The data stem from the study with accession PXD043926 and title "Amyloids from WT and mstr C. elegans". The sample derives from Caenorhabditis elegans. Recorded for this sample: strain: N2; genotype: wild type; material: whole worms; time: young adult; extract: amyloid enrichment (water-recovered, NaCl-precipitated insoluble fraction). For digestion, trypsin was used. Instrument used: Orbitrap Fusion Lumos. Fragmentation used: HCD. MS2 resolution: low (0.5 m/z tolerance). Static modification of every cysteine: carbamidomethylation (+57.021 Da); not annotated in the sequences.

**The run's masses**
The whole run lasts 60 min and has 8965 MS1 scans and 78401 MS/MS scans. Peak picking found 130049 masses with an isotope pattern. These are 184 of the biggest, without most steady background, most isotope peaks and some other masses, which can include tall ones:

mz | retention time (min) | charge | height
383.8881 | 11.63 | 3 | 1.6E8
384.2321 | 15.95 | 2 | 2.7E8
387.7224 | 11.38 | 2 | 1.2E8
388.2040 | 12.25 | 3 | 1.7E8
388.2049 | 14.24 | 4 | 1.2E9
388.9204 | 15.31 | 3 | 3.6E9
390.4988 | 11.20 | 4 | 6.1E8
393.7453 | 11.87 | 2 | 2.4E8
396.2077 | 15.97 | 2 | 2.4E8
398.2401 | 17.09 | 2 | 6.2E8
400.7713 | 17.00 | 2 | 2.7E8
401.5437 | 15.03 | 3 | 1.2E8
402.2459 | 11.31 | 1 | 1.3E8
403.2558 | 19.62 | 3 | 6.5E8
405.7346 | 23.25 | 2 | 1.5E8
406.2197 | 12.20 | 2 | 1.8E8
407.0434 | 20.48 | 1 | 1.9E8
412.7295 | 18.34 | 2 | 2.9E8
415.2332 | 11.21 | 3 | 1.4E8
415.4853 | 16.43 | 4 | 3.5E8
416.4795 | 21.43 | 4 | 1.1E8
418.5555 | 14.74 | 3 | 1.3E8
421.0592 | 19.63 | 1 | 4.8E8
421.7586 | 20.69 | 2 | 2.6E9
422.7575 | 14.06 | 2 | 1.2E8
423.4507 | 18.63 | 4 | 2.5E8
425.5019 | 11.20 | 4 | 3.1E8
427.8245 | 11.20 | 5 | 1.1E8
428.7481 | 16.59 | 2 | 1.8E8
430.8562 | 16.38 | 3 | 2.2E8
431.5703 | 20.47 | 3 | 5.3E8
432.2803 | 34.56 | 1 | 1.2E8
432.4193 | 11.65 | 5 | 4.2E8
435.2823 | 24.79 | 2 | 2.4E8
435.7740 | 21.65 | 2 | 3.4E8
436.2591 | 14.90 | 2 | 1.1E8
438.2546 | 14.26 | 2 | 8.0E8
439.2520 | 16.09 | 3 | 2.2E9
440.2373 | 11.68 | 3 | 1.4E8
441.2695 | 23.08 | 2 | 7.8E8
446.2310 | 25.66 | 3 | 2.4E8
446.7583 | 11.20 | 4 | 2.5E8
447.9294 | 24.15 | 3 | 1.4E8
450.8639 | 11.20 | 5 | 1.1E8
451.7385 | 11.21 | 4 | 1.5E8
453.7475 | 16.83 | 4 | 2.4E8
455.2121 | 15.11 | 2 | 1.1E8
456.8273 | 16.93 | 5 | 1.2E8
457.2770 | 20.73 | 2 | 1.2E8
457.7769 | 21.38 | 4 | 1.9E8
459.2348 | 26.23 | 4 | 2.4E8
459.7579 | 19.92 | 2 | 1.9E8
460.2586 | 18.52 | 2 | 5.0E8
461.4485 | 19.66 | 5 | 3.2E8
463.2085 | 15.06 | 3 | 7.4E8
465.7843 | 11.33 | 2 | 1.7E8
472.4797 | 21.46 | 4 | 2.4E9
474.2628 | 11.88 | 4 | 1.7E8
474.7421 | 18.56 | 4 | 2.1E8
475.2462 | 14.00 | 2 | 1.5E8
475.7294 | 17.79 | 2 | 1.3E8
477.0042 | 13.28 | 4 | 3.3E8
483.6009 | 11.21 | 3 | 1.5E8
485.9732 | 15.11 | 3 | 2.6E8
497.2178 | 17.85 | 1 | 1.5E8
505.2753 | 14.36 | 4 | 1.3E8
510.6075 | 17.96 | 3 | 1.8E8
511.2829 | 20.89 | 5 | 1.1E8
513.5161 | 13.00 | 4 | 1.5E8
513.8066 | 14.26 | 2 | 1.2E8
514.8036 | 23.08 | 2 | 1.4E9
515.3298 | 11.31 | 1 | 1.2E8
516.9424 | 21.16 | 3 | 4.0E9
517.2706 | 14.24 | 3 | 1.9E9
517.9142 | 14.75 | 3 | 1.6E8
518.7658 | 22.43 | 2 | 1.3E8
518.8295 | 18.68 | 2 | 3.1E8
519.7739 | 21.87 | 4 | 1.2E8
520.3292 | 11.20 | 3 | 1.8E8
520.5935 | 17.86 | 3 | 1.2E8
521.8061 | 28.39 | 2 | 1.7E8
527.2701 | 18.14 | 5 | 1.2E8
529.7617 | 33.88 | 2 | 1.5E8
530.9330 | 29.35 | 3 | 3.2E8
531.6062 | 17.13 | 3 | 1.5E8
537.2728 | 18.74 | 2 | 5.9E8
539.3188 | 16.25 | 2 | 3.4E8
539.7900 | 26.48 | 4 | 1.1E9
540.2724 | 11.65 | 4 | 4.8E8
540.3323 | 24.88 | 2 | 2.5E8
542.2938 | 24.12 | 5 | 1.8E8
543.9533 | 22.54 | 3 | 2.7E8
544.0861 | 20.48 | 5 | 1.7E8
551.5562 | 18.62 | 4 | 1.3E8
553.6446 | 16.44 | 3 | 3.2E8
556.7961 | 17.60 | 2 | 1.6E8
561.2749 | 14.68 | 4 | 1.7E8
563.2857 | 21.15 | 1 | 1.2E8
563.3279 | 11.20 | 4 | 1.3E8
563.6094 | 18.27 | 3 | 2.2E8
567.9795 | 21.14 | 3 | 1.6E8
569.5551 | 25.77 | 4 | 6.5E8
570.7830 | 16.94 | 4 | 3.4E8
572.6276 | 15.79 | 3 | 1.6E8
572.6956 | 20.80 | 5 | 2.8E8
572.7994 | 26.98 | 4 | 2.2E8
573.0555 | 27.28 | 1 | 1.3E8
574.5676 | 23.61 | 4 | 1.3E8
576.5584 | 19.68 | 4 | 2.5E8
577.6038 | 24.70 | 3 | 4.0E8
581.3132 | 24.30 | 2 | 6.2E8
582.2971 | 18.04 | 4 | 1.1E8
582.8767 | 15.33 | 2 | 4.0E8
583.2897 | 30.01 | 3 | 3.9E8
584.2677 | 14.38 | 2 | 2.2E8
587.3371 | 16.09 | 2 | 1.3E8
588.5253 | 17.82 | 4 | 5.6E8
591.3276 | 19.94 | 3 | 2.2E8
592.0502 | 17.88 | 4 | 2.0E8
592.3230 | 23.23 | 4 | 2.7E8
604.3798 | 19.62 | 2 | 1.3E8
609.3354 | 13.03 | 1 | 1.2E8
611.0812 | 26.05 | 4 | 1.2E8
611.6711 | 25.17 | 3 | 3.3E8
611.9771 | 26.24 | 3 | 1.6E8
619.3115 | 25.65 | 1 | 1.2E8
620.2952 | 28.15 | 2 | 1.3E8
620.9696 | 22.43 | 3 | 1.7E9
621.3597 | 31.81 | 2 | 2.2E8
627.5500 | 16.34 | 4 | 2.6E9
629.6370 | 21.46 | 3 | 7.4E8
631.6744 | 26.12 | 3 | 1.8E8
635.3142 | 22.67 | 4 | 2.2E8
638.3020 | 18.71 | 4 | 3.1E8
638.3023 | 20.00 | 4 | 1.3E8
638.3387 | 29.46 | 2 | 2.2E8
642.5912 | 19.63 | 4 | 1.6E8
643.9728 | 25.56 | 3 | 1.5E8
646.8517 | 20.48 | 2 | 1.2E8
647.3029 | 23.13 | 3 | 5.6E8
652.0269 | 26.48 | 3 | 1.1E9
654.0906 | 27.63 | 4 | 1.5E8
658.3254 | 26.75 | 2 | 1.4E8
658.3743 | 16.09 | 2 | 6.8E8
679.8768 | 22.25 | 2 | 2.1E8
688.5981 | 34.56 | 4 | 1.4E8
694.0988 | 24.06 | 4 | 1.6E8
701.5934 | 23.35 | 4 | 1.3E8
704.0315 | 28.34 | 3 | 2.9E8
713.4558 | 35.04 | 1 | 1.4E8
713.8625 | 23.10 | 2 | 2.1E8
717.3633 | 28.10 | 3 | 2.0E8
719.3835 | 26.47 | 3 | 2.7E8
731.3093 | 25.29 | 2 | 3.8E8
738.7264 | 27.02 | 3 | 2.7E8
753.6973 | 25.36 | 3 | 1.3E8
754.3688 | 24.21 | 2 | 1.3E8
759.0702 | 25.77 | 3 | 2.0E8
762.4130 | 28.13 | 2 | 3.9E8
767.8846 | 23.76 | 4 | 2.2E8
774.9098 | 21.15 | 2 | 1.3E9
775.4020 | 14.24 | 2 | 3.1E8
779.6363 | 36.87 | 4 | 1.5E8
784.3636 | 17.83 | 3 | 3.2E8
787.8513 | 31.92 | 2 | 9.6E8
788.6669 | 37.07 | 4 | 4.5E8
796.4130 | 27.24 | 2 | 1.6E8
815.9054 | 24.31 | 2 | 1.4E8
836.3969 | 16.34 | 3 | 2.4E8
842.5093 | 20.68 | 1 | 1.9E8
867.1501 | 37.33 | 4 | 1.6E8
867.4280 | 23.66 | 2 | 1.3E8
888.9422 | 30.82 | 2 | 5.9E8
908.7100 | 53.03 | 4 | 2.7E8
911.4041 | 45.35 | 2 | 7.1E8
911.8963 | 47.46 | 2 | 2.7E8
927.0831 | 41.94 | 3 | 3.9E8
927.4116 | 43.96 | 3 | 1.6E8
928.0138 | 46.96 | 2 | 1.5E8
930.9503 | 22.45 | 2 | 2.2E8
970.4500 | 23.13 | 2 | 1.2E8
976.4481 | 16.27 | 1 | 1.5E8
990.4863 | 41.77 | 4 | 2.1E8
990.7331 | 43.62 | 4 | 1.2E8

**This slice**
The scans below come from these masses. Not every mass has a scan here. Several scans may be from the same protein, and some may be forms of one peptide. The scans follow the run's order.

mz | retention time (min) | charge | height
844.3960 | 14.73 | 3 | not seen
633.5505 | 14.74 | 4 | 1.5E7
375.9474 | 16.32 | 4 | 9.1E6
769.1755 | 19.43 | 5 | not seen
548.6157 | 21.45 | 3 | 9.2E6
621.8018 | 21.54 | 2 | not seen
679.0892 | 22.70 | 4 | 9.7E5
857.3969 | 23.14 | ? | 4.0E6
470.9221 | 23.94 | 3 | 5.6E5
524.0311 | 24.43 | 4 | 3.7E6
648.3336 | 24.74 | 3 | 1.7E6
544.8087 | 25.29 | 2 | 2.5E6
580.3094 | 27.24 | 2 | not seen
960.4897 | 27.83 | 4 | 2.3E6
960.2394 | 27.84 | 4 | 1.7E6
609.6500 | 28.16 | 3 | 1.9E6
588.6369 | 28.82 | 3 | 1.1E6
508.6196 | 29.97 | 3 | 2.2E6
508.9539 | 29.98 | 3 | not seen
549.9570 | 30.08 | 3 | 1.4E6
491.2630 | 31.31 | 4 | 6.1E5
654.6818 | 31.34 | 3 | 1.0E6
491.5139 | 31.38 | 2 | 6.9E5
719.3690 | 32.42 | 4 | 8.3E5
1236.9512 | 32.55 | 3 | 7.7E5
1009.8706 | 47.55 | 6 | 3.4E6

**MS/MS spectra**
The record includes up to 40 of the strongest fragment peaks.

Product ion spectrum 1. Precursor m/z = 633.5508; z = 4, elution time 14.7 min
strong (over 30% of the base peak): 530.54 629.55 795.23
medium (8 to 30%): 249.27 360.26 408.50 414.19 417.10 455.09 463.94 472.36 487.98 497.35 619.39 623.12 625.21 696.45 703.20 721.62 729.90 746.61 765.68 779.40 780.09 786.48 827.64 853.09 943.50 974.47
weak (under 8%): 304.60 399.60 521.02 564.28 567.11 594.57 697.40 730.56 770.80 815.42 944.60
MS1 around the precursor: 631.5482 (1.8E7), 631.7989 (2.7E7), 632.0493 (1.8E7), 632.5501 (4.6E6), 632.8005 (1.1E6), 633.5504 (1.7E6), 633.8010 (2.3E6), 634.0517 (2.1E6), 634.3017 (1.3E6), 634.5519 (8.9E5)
Explained peaks: y3+ (360.26), y4+ (497.35), y4++ (249.27), y6+ (696.45), y7++ (414.19), y8+ (974.47), y8++ (487.98), y11++ (594.57), y12++ (623.12), y13++ (703.20), y14++ (746.61), y15++ (795.23), y15+++ (530.54), b6+ (815.42), b6++ (408.50), b7+ (943.50), b7++ (472.36), b8++ (521.02), b9++ (564.28), b13++ (729.90), b14++ (779.40), b15++ (853.09), y6+ 13C (697.40), b7+ 13C (944.60)
Possible peptides:
#1 LRKECQQPSCGGGVFMAQHANR	confident
From: Ubiquitin-like protein 1-ribosomal protein eS31 fusion protein (rps-27A, P37165)

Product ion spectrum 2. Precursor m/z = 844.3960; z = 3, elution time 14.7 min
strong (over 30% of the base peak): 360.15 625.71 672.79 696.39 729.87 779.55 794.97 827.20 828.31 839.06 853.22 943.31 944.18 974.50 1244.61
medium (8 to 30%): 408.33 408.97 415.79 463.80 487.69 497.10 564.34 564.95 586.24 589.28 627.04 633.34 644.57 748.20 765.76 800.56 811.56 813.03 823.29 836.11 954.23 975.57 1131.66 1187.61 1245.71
Same neutral mass as scan 1, in a different charge state and at about the same time. The peaks in common include scan 1's b13++, b14++, b15++, y3+, y4+, y6+, y8+ and y15++.
Explained peaks: y3+ (360.15), y4+ (497.10), y6+ (696.39), y7+ (827.20), y8+ (974.50), y11+ (1187.61), y12+ (1244.61), y12+++ (415.79), y15++ (794.97), y20++ (1131.66), b6++ (408.33), b7+ (943.31), b9++ (564.34), b10++ (644.57), b11++ (672.79), b13++ (729.87), b14++ (779.55), b15++ (853.22), b17++ (954.23), b7+ 13C (944.18), y8+ 13C (975.57), y12+ 13C (1245.71)
Possible peptides:
#1 LRKECQQPSCGGGVFMAQHANR	confident
From: Ubiquitin-like protein 1-ribosomal protein eS31 fusion protein (rps-27A, P37165)

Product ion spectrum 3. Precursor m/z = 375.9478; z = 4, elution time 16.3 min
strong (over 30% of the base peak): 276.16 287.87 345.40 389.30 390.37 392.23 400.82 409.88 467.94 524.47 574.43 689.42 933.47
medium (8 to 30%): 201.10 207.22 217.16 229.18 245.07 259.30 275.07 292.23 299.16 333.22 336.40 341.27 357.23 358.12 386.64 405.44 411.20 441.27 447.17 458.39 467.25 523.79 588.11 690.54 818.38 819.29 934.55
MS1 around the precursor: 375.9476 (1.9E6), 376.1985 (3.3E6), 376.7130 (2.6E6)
Explained peaks: y2+ (276.16), y3+ (389.30), y5+ (574.43), y5++ (287.87), y6+ (689.42), y6++ (345.40), y7+ (818.38), y7++ (409.88), y8+ (933.47), y8++ (467.25), y9++ (523.79), y10++ (588.11), y10+++ (392.23), y6-H2O++ (336.40), y8-H2O++ (458.39), a2+ (299.16), y3+ 13C (390.37), y6+ 13C (690.54), y8+ 13C (934.55)
Possible peptides:
#1 YYKIDEN(deam)GKITR	confident
From: Ubiquitin-like protein 1-ribosomal protein eS31 fusion protein (rps-27A, P37165)

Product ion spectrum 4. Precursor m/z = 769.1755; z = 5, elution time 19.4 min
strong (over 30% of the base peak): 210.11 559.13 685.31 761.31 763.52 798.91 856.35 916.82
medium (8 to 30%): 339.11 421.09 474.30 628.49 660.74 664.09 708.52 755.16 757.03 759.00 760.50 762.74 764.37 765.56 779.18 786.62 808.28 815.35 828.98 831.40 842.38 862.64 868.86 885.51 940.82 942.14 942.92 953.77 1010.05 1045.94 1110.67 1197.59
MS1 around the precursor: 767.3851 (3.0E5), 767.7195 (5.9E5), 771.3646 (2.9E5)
Explained peaks: y13++ (856.35), y15++ (940.82), b5+ (685.31), b6+ (786.62), b7+ (885.51), b12++ (762.74), b13++ (842.38), b16++ (1010.05), b18+++ (760.50), precursor-H2O^5 (765.56)
Possible peptides:
#1 RMHFITVSFIMCCMFGIFFIYFNDLVLEYK	leaning
From: Major facilitator superfamily (MFS) profile domain-containing protein (CELE_Y66D12A.13, Q9BI47), if the peptide is right

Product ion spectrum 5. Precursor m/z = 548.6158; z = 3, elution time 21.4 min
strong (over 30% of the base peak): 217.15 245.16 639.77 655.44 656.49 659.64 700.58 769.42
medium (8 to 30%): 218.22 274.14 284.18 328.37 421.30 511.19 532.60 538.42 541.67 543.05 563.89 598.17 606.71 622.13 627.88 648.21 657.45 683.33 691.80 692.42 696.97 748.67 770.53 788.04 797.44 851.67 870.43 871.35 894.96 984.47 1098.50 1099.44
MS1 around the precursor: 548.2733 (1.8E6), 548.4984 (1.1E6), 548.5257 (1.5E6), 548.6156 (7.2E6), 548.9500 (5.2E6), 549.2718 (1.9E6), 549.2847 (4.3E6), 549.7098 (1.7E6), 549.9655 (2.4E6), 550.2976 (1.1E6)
Explained peaks: y2+ (274.14), y3+ (421.30), y5+ (655.44), y5++ (328.37), y6+ (769.42), y7+ (870.43), y8+ (984.47), y9+ (1098.50), y10++ (606.71), y12++ (700.58), y13+++ (511.19), b2+ (245.16), a2+ (217.15), y5+ 13C (656.49), y6+ 13C (770.53), y7+ 13C (871.35), y9+ 13C (1099.44)
Possible peptides:
#1 LMSTLNNTNPHFVR	confident
From: Non-muscle myosin heavy chain II (nmy-2, Q22869)

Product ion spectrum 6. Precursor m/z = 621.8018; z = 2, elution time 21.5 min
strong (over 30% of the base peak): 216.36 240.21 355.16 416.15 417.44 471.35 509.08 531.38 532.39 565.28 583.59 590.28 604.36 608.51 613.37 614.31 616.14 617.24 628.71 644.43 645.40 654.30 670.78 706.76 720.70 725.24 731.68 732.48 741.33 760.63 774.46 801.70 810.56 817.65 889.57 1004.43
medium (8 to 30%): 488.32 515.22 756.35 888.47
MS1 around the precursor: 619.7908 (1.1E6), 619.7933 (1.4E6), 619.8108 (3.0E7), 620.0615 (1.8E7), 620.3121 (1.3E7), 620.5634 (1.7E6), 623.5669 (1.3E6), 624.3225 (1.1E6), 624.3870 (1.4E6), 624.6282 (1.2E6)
Explained peaks: y3+ (416.15), y4+ (531.38), y5+ (644.43), y7+ (888.47), b2+ (240.21), b3+ (355.16), y6-NH3+ (756.35)
Possible peptides:
#1 (pyro)-QKDDEIDQLR	confident
From: Non-muscle myosin heavy chain II (nmy-2, Q22869)

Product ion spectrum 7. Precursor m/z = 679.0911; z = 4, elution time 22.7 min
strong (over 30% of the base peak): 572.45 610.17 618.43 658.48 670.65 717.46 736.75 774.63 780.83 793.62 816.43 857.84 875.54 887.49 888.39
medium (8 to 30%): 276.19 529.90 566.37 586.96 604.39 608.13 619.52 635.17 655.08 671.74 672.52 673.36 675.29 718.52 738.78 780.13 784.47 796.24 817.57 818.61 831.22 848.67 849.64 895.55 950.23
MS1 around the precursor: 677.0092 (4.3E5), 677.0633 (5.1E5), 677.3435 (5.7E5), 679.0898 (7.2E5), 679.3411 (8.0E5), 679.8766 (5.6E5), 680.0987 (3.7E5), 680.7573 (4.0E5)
Explained peaks: y2+ (276.19), y5+ (618.43), y6+ (717.46), y7+ (816.43), y8+ (887.49), b11++ (608.13), b13++ (736.75), b14++ (793.62), b15++ (857.84), b14-H2O++ (784.47), b15-H2O++ (848.67), y7+ 13C (817.57)
Possible peptides:
#1 RAPTDEEKASEQENQLAVVNLDTR	confident
From: Aspartate--tRNA ligase, cytoplasmic (dars-1, Q03577)

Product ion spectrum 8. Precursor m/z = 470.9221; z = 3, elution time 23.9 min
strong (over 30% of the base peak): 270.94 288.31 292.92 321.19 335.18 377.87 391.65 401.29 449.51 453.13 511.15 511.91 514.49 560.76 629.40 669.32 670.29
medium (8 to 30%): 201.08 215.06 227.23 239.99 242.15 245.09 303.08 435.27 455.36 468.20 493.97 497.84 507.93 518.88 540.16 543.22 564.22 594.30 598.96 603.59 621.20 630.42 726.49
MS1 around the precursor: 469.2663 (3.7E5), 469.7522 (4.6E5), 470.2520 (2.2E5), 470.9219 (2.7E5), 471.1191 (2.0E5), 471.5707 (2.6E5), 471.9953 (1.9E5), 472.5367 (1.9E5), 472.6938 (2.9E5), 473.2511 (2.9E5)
Explained peaks: y2+ (288.31), y3+ (401.29), y4+ (514.49), y5+ (629.40), y8++ (493.97), b4+ (540.16), b4++ (270.94), b5+ (669.32), b5++ (335.18), b6++ (391.65), b7++ (449.51), y5+ 13C (630.42)
Possible peptides:
#1 MRHDELDILIR	confident
From: PARP-type domain-containing protein (CELE_K07C5.3, Q21275)

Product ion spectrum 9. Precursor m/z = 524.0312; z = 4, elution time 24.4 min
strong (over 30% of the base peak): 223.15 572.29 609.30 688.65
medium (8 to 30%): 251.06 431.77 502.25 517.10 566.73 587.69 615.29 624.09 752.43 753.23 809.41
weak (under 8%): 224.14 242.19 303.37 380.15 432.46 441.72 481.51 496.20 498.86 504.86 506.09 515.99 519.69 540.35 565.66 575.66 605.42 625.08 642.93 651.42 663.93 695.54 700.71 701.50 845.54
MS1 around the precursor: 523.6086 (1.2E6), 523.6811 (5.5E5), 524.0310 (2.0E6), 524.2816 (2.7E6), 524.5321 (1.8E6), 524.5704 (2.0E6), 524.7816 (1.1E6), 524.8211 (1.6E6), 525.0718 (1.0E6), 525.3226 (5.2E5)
Explained peaks: y4+ (496.20), y7++ (431.77), y9++ (517.10), y11++ (624.09), y12++ (688.65), y13++ (752.43), y13+++ (502.25), y14++ (809.41), b2+ (251.06), b3+ (380.15), y7-NH3+ (845.54), a2+ (223.15), b10++ or y10++ (566.73), y15+++ or b5-H2O+ (572.29)
Possible peptides:
#1 SYEPLKEDVAVPIRGYTR	confident
From: Lipoamide acyltransferase component of branched-chain alpha-keto acid dehydrogenase complex, mitochondrial (dbt-1, Q23571)

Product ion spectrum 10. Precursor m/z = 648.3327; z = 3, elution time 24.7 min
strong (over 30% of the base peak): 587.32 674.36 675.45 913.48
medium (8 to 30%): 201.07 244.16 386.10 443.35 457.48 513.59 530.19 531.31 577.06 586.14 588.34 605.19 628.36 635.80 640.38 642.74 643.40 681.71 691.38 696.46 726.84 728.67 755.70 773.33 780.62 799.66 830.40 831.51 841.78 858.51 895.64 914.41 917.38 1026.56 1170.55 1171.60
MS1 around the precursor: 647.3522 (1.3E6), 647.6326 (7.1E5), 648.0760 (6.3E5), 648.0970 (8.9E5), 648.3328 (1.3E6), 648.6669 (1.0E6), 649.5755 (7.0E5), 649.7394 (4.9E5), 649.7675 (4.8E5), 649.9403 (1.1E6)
Explained peaks: y4+ (386.10), y5+ (443.35), y6+ (530.19), y7+ (587.32), y8+ (674.36), y9+ (773.33), y10+ (830.40), y11+ (917.38), y17++ (780.62), b6+ (628.36), b9+ (913.48), b9++ (457.48), b10+ (1026.56), b12+ (1170.55), b12++ (586.14), b13++ (635.80), y7+ 13C (588.34), y8+ 13C (675.45), y10+ 13C (831.51), b9+ 13C (914.41)
Possible peptides:
#1 KLAAEN(deam)GLDLSGVSGSGPGGR	fairly confident
From: Dihydrolipoyllysine-residue acetyltransferase component of pyruvate dehydrogenase complex, mitochondrial (dlat-1, Q19749)

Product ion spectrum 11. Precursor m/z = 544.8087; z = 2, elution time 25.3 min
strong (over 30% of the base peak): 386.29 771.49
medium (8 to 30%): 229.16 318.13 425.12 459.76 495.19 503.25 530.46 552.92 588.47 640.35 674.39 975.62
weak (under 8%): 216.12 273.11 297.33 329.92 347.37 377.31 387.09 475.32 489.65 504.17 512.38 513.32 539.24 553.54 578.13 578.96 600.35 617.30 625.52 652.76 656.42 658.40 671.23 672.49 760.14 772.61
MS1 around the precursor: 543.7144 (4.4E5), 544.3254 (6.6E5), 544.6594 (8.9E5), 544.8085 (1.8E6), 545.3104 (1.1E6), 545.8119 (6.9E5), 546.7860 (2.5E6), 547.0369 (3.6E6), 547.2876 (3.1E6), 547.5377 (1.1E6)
Explained peaks: y3+ (347.37), y4+ (475.32), y6+ (617.30), y7+ (674.39), y8+ (771.49), y8++ (386.29), y9++ (459.76), y10+ (975.62), b3+ (318.13), y6-NH3+ (600.35), y7-H2O+ (656.42), y8+ 13C (772.61)
Possible peptides:
#1 LGFPGAAQSKI	confident
From: Non-specific lipid-transfer protein-like 2 (daf-22, G5EDP2)

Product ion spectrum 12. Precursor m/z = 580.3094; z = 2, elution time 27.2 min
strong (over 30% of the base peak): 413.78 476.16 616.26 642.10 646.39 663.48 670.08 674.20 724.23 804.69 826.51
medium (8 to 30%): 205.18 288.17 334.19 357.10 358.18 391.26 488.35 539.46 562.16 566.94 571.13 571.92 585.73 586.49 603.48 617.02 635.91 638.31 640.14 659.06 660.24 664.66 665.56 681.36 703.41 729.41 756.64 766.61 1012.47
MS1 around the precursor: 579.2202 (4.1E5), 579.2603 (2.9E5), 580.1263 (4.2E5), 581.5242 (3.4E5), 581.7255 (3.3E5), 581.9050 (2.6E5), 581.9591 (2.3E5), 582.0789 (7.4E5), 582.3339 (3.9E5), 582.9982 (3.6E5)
Explained peaks: y2+ (288.17), y5+ (616.26), y6+ (729.41), y7+ (826.51), y7++ (413.78), y9+ (1012.47), b2+ (205.18), b3+ (334.19), precursor-H2O++ (571.13)
Possible peptides:
#1 FGEPIEQALR	confident
From: Hypoxia up-regulated protein 1 (CELE_T24H7.2, Q22758)

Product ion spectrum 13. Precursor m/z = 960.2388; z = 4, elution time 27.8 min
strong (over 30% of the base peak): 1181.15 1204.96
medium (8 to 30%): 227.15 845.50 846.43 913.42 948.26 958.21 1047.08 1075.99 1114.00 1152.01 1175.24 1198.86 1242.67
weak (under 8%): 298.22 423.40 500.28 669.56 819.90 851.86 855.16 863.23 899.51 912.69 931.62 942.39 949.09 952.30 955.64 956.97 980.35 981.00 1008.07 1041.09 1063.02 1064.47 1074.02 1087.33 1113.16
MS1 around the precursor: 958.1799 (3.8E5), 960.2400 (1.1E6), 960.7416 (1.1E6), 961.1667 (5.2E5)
Explained peaks: y7+ (845.50), y7++ (423.40), y16++ (912.69), y28+++ (980.35), y31+++ (1075.99), y33+++ (1152.01), b2+ (227.15), b3+ (298.22), b5+ (500.28), b9+ (899.51), y17++ or y27+++ (948.26), precursor-H2O++++ (955.64), y7+ 13C (846.43)
Possible peptides:
#1 ILASDLSQAPAKGATSTTTQAVSGQDYTDIPLSNMRK selected as M+1	fairly confident
From: Dihydrolipoyllysine-residue acetyltransferase component of pyruvate dehydrogenase complex, mitochondrial (dlat-1, Q19749)

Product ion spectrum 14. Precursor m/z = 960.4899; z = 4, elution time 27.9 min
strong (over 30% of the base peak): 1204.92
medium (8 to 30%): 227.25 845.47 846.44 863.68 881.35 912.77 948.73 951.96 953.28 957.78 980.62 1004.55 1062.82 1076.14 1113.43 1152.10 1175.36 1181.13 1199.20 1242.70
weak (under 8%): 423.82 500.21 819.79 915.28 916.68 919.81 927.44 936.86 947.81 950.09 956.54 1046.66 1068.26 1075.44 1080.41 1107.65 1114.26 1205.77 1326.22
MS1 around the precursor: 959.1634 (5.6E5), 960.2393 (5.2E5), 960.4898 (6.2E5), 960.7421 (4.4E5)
Explained peaks: y7+ (845.47), y16++ (912.77), y19++ (1062.82), y30+++ (1046.66), b2+ (227.25), b5+ (500.21), b9-H2O+ or y25+++ (881.35), y20++ or y32+++ (1113.43), y7+ 13C (846.44)
Possible peptides:
#1 ILASDLSQAPAKGATSTTTQAVSGQDYTDIPLSNMRK selected as M+2	leaning
#2 ILASDLSQAPAKGATSTTTQAVSGQDYTDIPLSN(deam)MRK selected as M+1	doubtful
Either deamidation, or the instrument picked a heavier isotope.
From: Dihydrolipoyllysine-residue acetyltransferase component of pyruvate dehydrogenase complex, mitochondrial (dlat-1, Q19749)

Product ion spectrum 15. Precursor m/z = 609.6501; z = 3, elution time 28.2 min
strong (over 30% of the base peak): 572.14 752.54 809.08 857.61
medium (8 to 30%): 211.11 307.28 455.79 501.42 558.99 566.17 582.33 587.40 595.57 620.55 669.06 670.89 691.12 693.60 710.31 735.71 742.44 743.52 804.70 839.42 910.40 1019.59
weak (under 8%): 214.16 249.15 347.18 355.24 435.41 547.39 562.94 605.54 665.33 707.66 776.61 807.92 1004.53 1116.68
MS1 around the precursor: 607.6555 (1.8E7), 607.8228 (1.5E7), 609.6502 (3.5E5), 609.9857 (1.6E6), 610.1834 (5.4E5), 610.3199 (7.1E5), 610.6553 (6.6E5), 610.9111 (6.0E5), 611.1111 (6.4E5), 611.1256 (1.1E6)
Explained peaks: y2+ (307.28), y3+ (435.41), y4+ (582.33), y5+ (710.31), y6+ (839.42), y7+ (910.40), y7++ (455.79), y9++ (562.94), y10++ (620.55), y11++ (670.89), y12++ (752.54), y13++ (809.08), y14++ (857.61), y14+++ (572.14), b2+ (211.11)
Possible peptides:
#1 IPIYTDTIAEQFKCK	confident
From: Non-muscle myosin heavy chain II (nmy-2, Q22869)

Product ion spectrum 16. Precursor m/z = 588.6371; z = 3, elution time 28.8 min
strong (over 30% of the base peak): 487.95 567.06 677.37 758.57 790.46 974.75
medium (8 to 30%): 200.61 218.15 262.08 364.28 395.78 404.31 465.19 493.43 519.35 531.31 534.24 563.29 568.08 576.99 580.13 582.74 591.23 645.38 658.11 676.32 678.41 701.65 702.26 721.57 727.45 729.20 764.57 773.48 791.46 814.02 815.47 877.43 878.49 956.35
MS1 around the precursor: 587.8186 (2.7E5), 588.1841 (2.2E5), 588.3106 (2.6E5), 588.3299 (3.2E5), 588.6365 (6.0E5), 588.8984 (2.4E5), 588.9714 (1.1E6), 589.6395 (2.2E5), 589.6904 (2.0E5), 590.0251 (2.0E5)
Explained peaks: y2+ (218.15), y3+ (404.31), y4+ (519.35), y6+ (677.37), y8+ (877.43), b5+ (563.29), b6+ (676.32), b7++ or y7++ (395.78), y9++ or b9++ (487.95), y7+ or b7+ (790.46), precursor-H2O+++ (582.74), y6+ 13C (678.41), y8+ 13C (878.49)
Possible peptides:
#1 AKTDFLNPSISADWAK	confident
From: Non-muscle myosin heavy chain II (nmy-2, Q22869)

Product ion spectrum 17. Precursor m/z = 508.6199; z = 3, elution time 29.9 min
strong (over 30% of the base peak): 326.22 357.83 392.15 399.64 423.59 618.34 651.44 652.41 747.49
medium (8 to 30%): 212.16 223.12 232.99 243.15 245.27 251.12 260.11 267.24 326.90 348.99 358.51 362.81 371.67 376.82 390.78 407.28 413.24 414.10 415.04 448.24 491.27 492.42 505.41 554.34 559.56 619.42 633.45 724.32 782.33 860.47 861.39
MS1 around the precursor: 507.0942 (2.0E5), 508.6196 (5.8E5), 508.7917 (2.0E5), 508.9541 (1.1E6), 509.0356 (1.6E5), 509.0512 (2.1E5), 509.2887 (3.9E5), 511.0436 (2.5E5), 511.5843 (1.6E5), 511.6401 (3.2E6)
Explained peaks: y2+ (260.11), y3+ (407.28), y4+ (554.34), y5+ (651.44), y5++ (326.22), y6+ (782.33), y6++ (392.15), b2+ (251.12), b6++ (371.67), b9++ (559.56), y2-NH3+ (243.15), b6-H2O++ (362.81), a2+ (223.12), y5+ 13C (652.41)
Possible peptides:
#1 HIKLSYMPFFIK	confident
From: Lipoamide acyltransferase component of branched-chain alpha-keto acid dehydrogenase complex, mitochondrial (dbt-1, Q23571)

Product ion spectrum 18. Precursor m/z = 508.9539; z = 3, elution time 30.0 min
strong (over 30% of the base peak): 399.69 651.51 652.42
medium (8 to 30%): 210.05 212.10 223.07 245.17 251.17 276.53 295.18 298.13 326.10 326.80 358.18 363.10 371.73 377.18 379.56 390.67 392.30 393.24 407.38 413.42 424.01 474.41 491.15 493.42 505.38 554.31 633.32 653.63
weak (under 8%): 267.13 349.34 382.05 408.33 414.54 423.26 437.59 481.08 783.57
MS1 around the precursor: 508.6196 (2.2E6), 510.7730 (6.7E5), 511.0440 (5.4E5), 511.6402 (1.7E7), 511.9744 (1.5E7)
Explained peaks: y3+ (407.38), y4+ (554.31), y5+ (651.51), b2+ (251.17), b6++ (371.73), b7++ (437.59), b4-H2O+ (474.41), b10++ or y5-H2O+ (633.32)
Possible peptides:
#1 HIKLSYMPFFIK selected as M+1	confident
From: Lipoamide acyltransferase component of branched-chain alpha-keto acid dehydrogenase complex, mitochondrial (dbt-1, Q23571)

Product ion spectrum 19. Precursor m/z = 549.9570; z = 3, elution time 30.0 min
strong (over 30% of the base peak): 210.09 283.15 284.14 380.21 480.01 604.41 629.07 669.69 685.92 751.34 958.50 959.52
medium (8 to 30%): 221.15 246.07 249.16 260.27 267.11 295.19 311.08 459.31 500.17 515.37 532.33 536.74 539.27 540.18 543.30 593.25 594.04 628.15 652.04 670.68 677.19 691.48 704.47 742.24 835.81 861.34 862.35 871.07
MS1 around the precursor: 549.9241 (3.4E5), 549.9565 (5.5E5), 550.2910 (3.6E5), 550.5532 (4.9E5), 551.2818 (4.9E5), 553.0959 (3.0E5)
Explained peaks: y2+ (260.27), y4+ (459.31), y8+ (861.34), y9+ (958.50), y9++ (480.01), y12++ (669.69), b2+ (311.08), b12-H2O++ (685.92), a2+ (283.15), b13++ or y13++ (751.34), y9+ 13C (959.52)
Possible peptides:
#1 FYLEHPSAMLAQLK	fairly confident
From: Lipoamide acyltransferase component of branched-chain alpha-keto acid dehydrogenase complex, mitochondrial (dbt-1, Q23571)

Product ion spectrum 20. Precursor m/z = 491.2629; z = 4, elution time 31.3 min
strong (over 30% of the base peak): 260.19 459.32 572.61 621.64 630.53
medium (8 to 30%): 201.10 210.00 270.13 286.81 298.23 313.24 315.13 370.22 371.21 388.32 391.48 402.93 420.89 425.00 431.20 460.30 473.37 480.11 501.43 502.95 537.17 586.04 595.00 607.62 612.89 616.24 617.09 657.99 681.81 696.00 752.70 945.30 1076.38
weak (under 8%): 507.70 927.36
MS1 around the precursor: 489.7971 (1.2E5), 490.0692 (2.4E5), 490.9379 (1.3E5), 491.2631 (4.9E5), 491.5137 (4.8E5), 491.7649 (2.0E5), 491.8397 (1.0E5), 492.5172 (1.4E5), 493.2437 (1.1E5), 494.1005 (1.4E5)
Against scan 19, this peptide measures about 314.17 Da heavier. Recurring here: scan 19's y2+, y4+ and y9++.
Explained peaks: y2+ (260.19), y3+ (388.32), y4+ (459.32), y5+ (572.61), y5++ (286.81), y8++ (431.20), y9++ (480.11), y11++ (612.89), b2+ (315.13), b4++ (313.24), b7++ (502.95), b9++ (595.00), b10++ (630.53), b10+++ (420.89), b11++ (696.00), b12++ (752.70), b2-NH3+ (298.23), b9-H2O++ (586.04), y4+ 13C (460.30)
Possible peptides:
#1 WKFYLEHPSAMLAQLK	confident
From: Lipoamide acyltransferase component of branched-chain alpha-keto acid dehydrogenase complex, mitochondrial (dbt-1, Q23571)

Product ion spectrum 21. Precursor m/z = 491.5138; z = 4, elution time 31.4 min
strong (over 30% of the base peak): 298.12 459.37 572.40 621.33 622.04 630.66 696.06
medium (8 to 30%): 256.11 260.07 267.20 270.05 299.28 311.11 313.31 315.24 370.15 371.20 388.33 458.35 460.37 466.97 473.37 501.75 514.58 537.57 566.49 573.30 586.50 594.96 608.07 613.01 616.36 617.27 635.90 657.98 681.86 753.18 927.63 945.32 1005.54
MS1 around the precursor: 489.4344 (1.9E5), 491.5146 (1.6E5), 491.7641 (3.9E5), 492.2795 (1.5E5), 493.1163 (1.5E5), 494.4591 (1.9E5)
Explained peaks: y3+ (388.33), y4+ (459.37), y5+ (572.40), y11++ (613.01), b2+ (315.24), b4++ (313.31), b9++ (594.96), b10++ (630.66), b11++ (696.06), b2-NH3+ (298.12), b10-H2O++ (621.33), y4+ 13C (460.37), y5+ 13C (573.30)
Possible peptides:
#1 WKFYLEHPSAMLAQLK selected as M+1	confident
From: Lipoamide acyltransferase component of branched-chain alpha-keto acid dehydrogenase complex, mitochondrial (dbt-1, Q23571)

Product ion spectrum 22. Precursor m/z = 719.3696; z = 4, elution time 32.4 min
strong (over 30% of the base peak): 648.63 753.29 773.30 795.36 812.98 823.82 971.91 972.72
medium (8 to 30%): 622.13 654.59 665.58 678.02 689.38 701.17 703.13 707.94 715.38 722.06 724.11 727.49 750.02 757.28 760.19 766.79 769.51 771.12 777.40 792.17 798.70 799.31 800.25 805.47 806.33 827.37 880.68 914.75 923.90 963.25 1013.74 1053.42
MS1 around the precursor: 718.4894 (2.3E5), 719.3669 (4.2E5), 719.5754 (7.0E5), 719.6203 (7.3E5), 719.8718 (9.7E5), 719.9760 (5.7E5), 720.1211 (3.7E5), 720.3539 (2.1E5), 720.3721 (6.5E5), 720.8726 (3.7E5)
Explained peaks: y14++ (823.82), y17++ (971.91), y17+++ (648.63), y18++ (1053.42), b8+ (769.51), b15++ or y13++ (766.79)
Possible peptides:
#1 AASLALLEYPSLNSTTDEKMENVIHK	tentative
From: Lipoamide acyltransferase component of branched-chain alpha-keto acid dehydrogenase complex, mitochondrial (dbt-1, Q23571), if the peptide is right

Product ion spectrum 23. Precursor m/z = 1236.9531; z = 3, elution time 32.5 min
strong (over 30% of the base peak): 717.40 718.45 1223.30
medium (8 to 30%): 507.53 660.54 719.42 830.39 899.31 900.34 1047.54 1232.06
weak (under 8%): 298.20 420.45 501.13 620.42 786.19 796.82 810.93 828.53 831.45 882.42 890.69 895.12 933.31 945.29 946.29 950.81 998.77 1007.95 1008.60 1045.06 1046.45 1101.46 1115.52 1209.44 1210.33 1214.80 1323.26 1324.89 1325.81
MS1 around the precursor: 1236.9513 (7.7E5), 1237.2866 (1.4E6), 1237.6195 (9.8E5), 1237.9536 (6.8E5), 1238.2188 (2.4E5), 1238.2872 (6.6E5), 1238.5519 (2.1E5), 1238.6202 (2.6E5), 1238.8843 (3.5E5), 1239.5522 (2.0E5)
Explained peaks: y5+ (620.42), y6+ (717.40), y7+ (830.39), y8+ (945.29), y9+ (1046.45), y10+ (1209.44), b3+ (298.20), b8+ (828.53), b9-NH3+ (882.42), b27-H2O++ (1323.26), y6+ 13C (718.45), y7+ 13C (831.45)
Possible peptides:
#1 ILASDLSQAPAKGATSTTTQAVSGQDYTDIPLSNMR	fairly confident
From: Dihydrolipoyllysine-residue acetyltransferase component of pyruvate dehydrogenase complex, mitochondrial (dlat-1, Q19749)

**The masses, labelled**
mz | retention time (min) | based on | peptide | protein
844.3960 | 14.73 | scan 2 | LRKECQQPSCGGGVFMAQHANR | rps-27A
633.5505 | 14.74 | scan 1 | LRKECQQPSCGGGVFMAQHANR | rps-27A
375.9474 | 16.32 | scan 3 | YYKIDEN(deam)GKITR | rps-27A
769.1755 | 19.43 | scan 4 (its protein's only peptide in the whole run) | RMHFITVSFIMCCMFGIFFIYFNDLVLEYK (uncertain) | Major facilitator superfamily (MFS) profile domain-containing protein (Q9BI47), if the peptide is right (rests on one peptide)
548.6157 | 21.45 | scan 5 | LMSTLNNTNPHFVR | nmy-2
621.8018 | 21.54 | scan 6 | (pyro)-QKDDEIDQLR | nmy-2
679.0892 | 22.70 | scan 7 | RAPTDEEKASEQENQLAVVNLDTR | dars-1
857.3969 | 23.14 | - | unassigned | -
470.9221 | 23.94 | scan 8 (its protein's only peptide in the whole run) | MRHDELDILIR | PARP-type domain-containing protein (Q21275) (rests on one peptide)
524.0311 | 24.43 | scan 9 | SYEPLKEDVAVPIRGYTR | dbt-1
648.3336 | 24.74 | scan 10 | KLAAEN(deam)GLDLSGVSGSGPGGR | dlat-1
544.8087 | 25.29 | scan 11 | LGFPGAAQSKI | daf-22
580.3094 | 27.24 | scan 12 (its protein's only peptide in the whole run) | FGEPIEQALR | Hypoxia up-regulated protein 1 (Q22758) (rests on one peptide)
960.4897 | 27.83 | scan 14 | ILASDLSQAPAKGATSTTTQAVSGQDYTDIPLSNMRK selected as M+2 (uncertain) | dlat-1
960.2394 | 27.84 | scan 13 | ILASDLSQAPAKGATSTTTQAVSGQDYTDIPLSNMRK selected as M+1 | dlat-1
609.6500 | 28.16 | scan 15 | IPIYTDTIAEQFKCK | nmy-2
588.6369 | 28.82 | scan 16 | AKTDFLNPSISADWAK | nmy-2
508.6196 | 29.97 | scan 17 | HIKLSYMPFFIK | dbt-1
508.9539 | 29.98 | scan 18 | HIKLSYMPFFIK selected as M+1 | dbt-1
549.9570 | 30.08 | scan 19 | FYLEHPSAMLAQLK | dbt-1
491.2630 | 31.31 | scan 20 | WKFYLEHPSAMLAQLK | dbt-1
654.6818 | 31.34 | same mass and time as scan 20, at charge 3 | WKFYLEHPSAMLAQLK | dbt-1
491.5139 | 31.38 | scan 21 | WKFYLEHPSAMLAQLK selected as M+1 | dbt-1
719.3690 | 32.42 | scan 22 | AASLALLEYPSLNSTTDEKMENVIHK (uncertain) | dbt-1, if the peptide is right
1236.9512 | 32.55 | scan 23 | ILASDLSQAPAKGATSTTTQAVSGQDYTDIPLSNMR | dlat-1
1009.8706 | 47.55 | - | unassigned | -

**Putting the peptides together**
- Scans 1, 2 and 3: 2 peptides of Ubiquitin-like protein 1-ribosomal protein eS31 fusion protein (rps-27A, P37165). These scans cover residues 99-132 of its 163 residues.
- Scans 5, 6, 15 and 16: 4 peptides of Non-muscle myosin heavy chain II (nmy-2, Q22869). These scans cover residues 6-31, 132-146 and 673-686 of its 2003 residues.
- Scans 9, 17, 18, 19, 20 and 21: 4 peptides of Lipoamide acyltransferase component of branched-chain alpha-keto acid dehydrogenase complex, mitochondrial (dbt-1, Q23571). These scans cover residues 210-227, 268-279 and 433-448 of its 448 residues. Scan 22 may belong here too.
- Scans 10, 13, 14 and 23: 3 peptides of Dihydrolipoyllysine-residue acetyltransferase component of pyruvate dehydrogenase complex, mitochondrial (dlat-1, Q19749). These scans cover residues 228-285 of its 507 residues.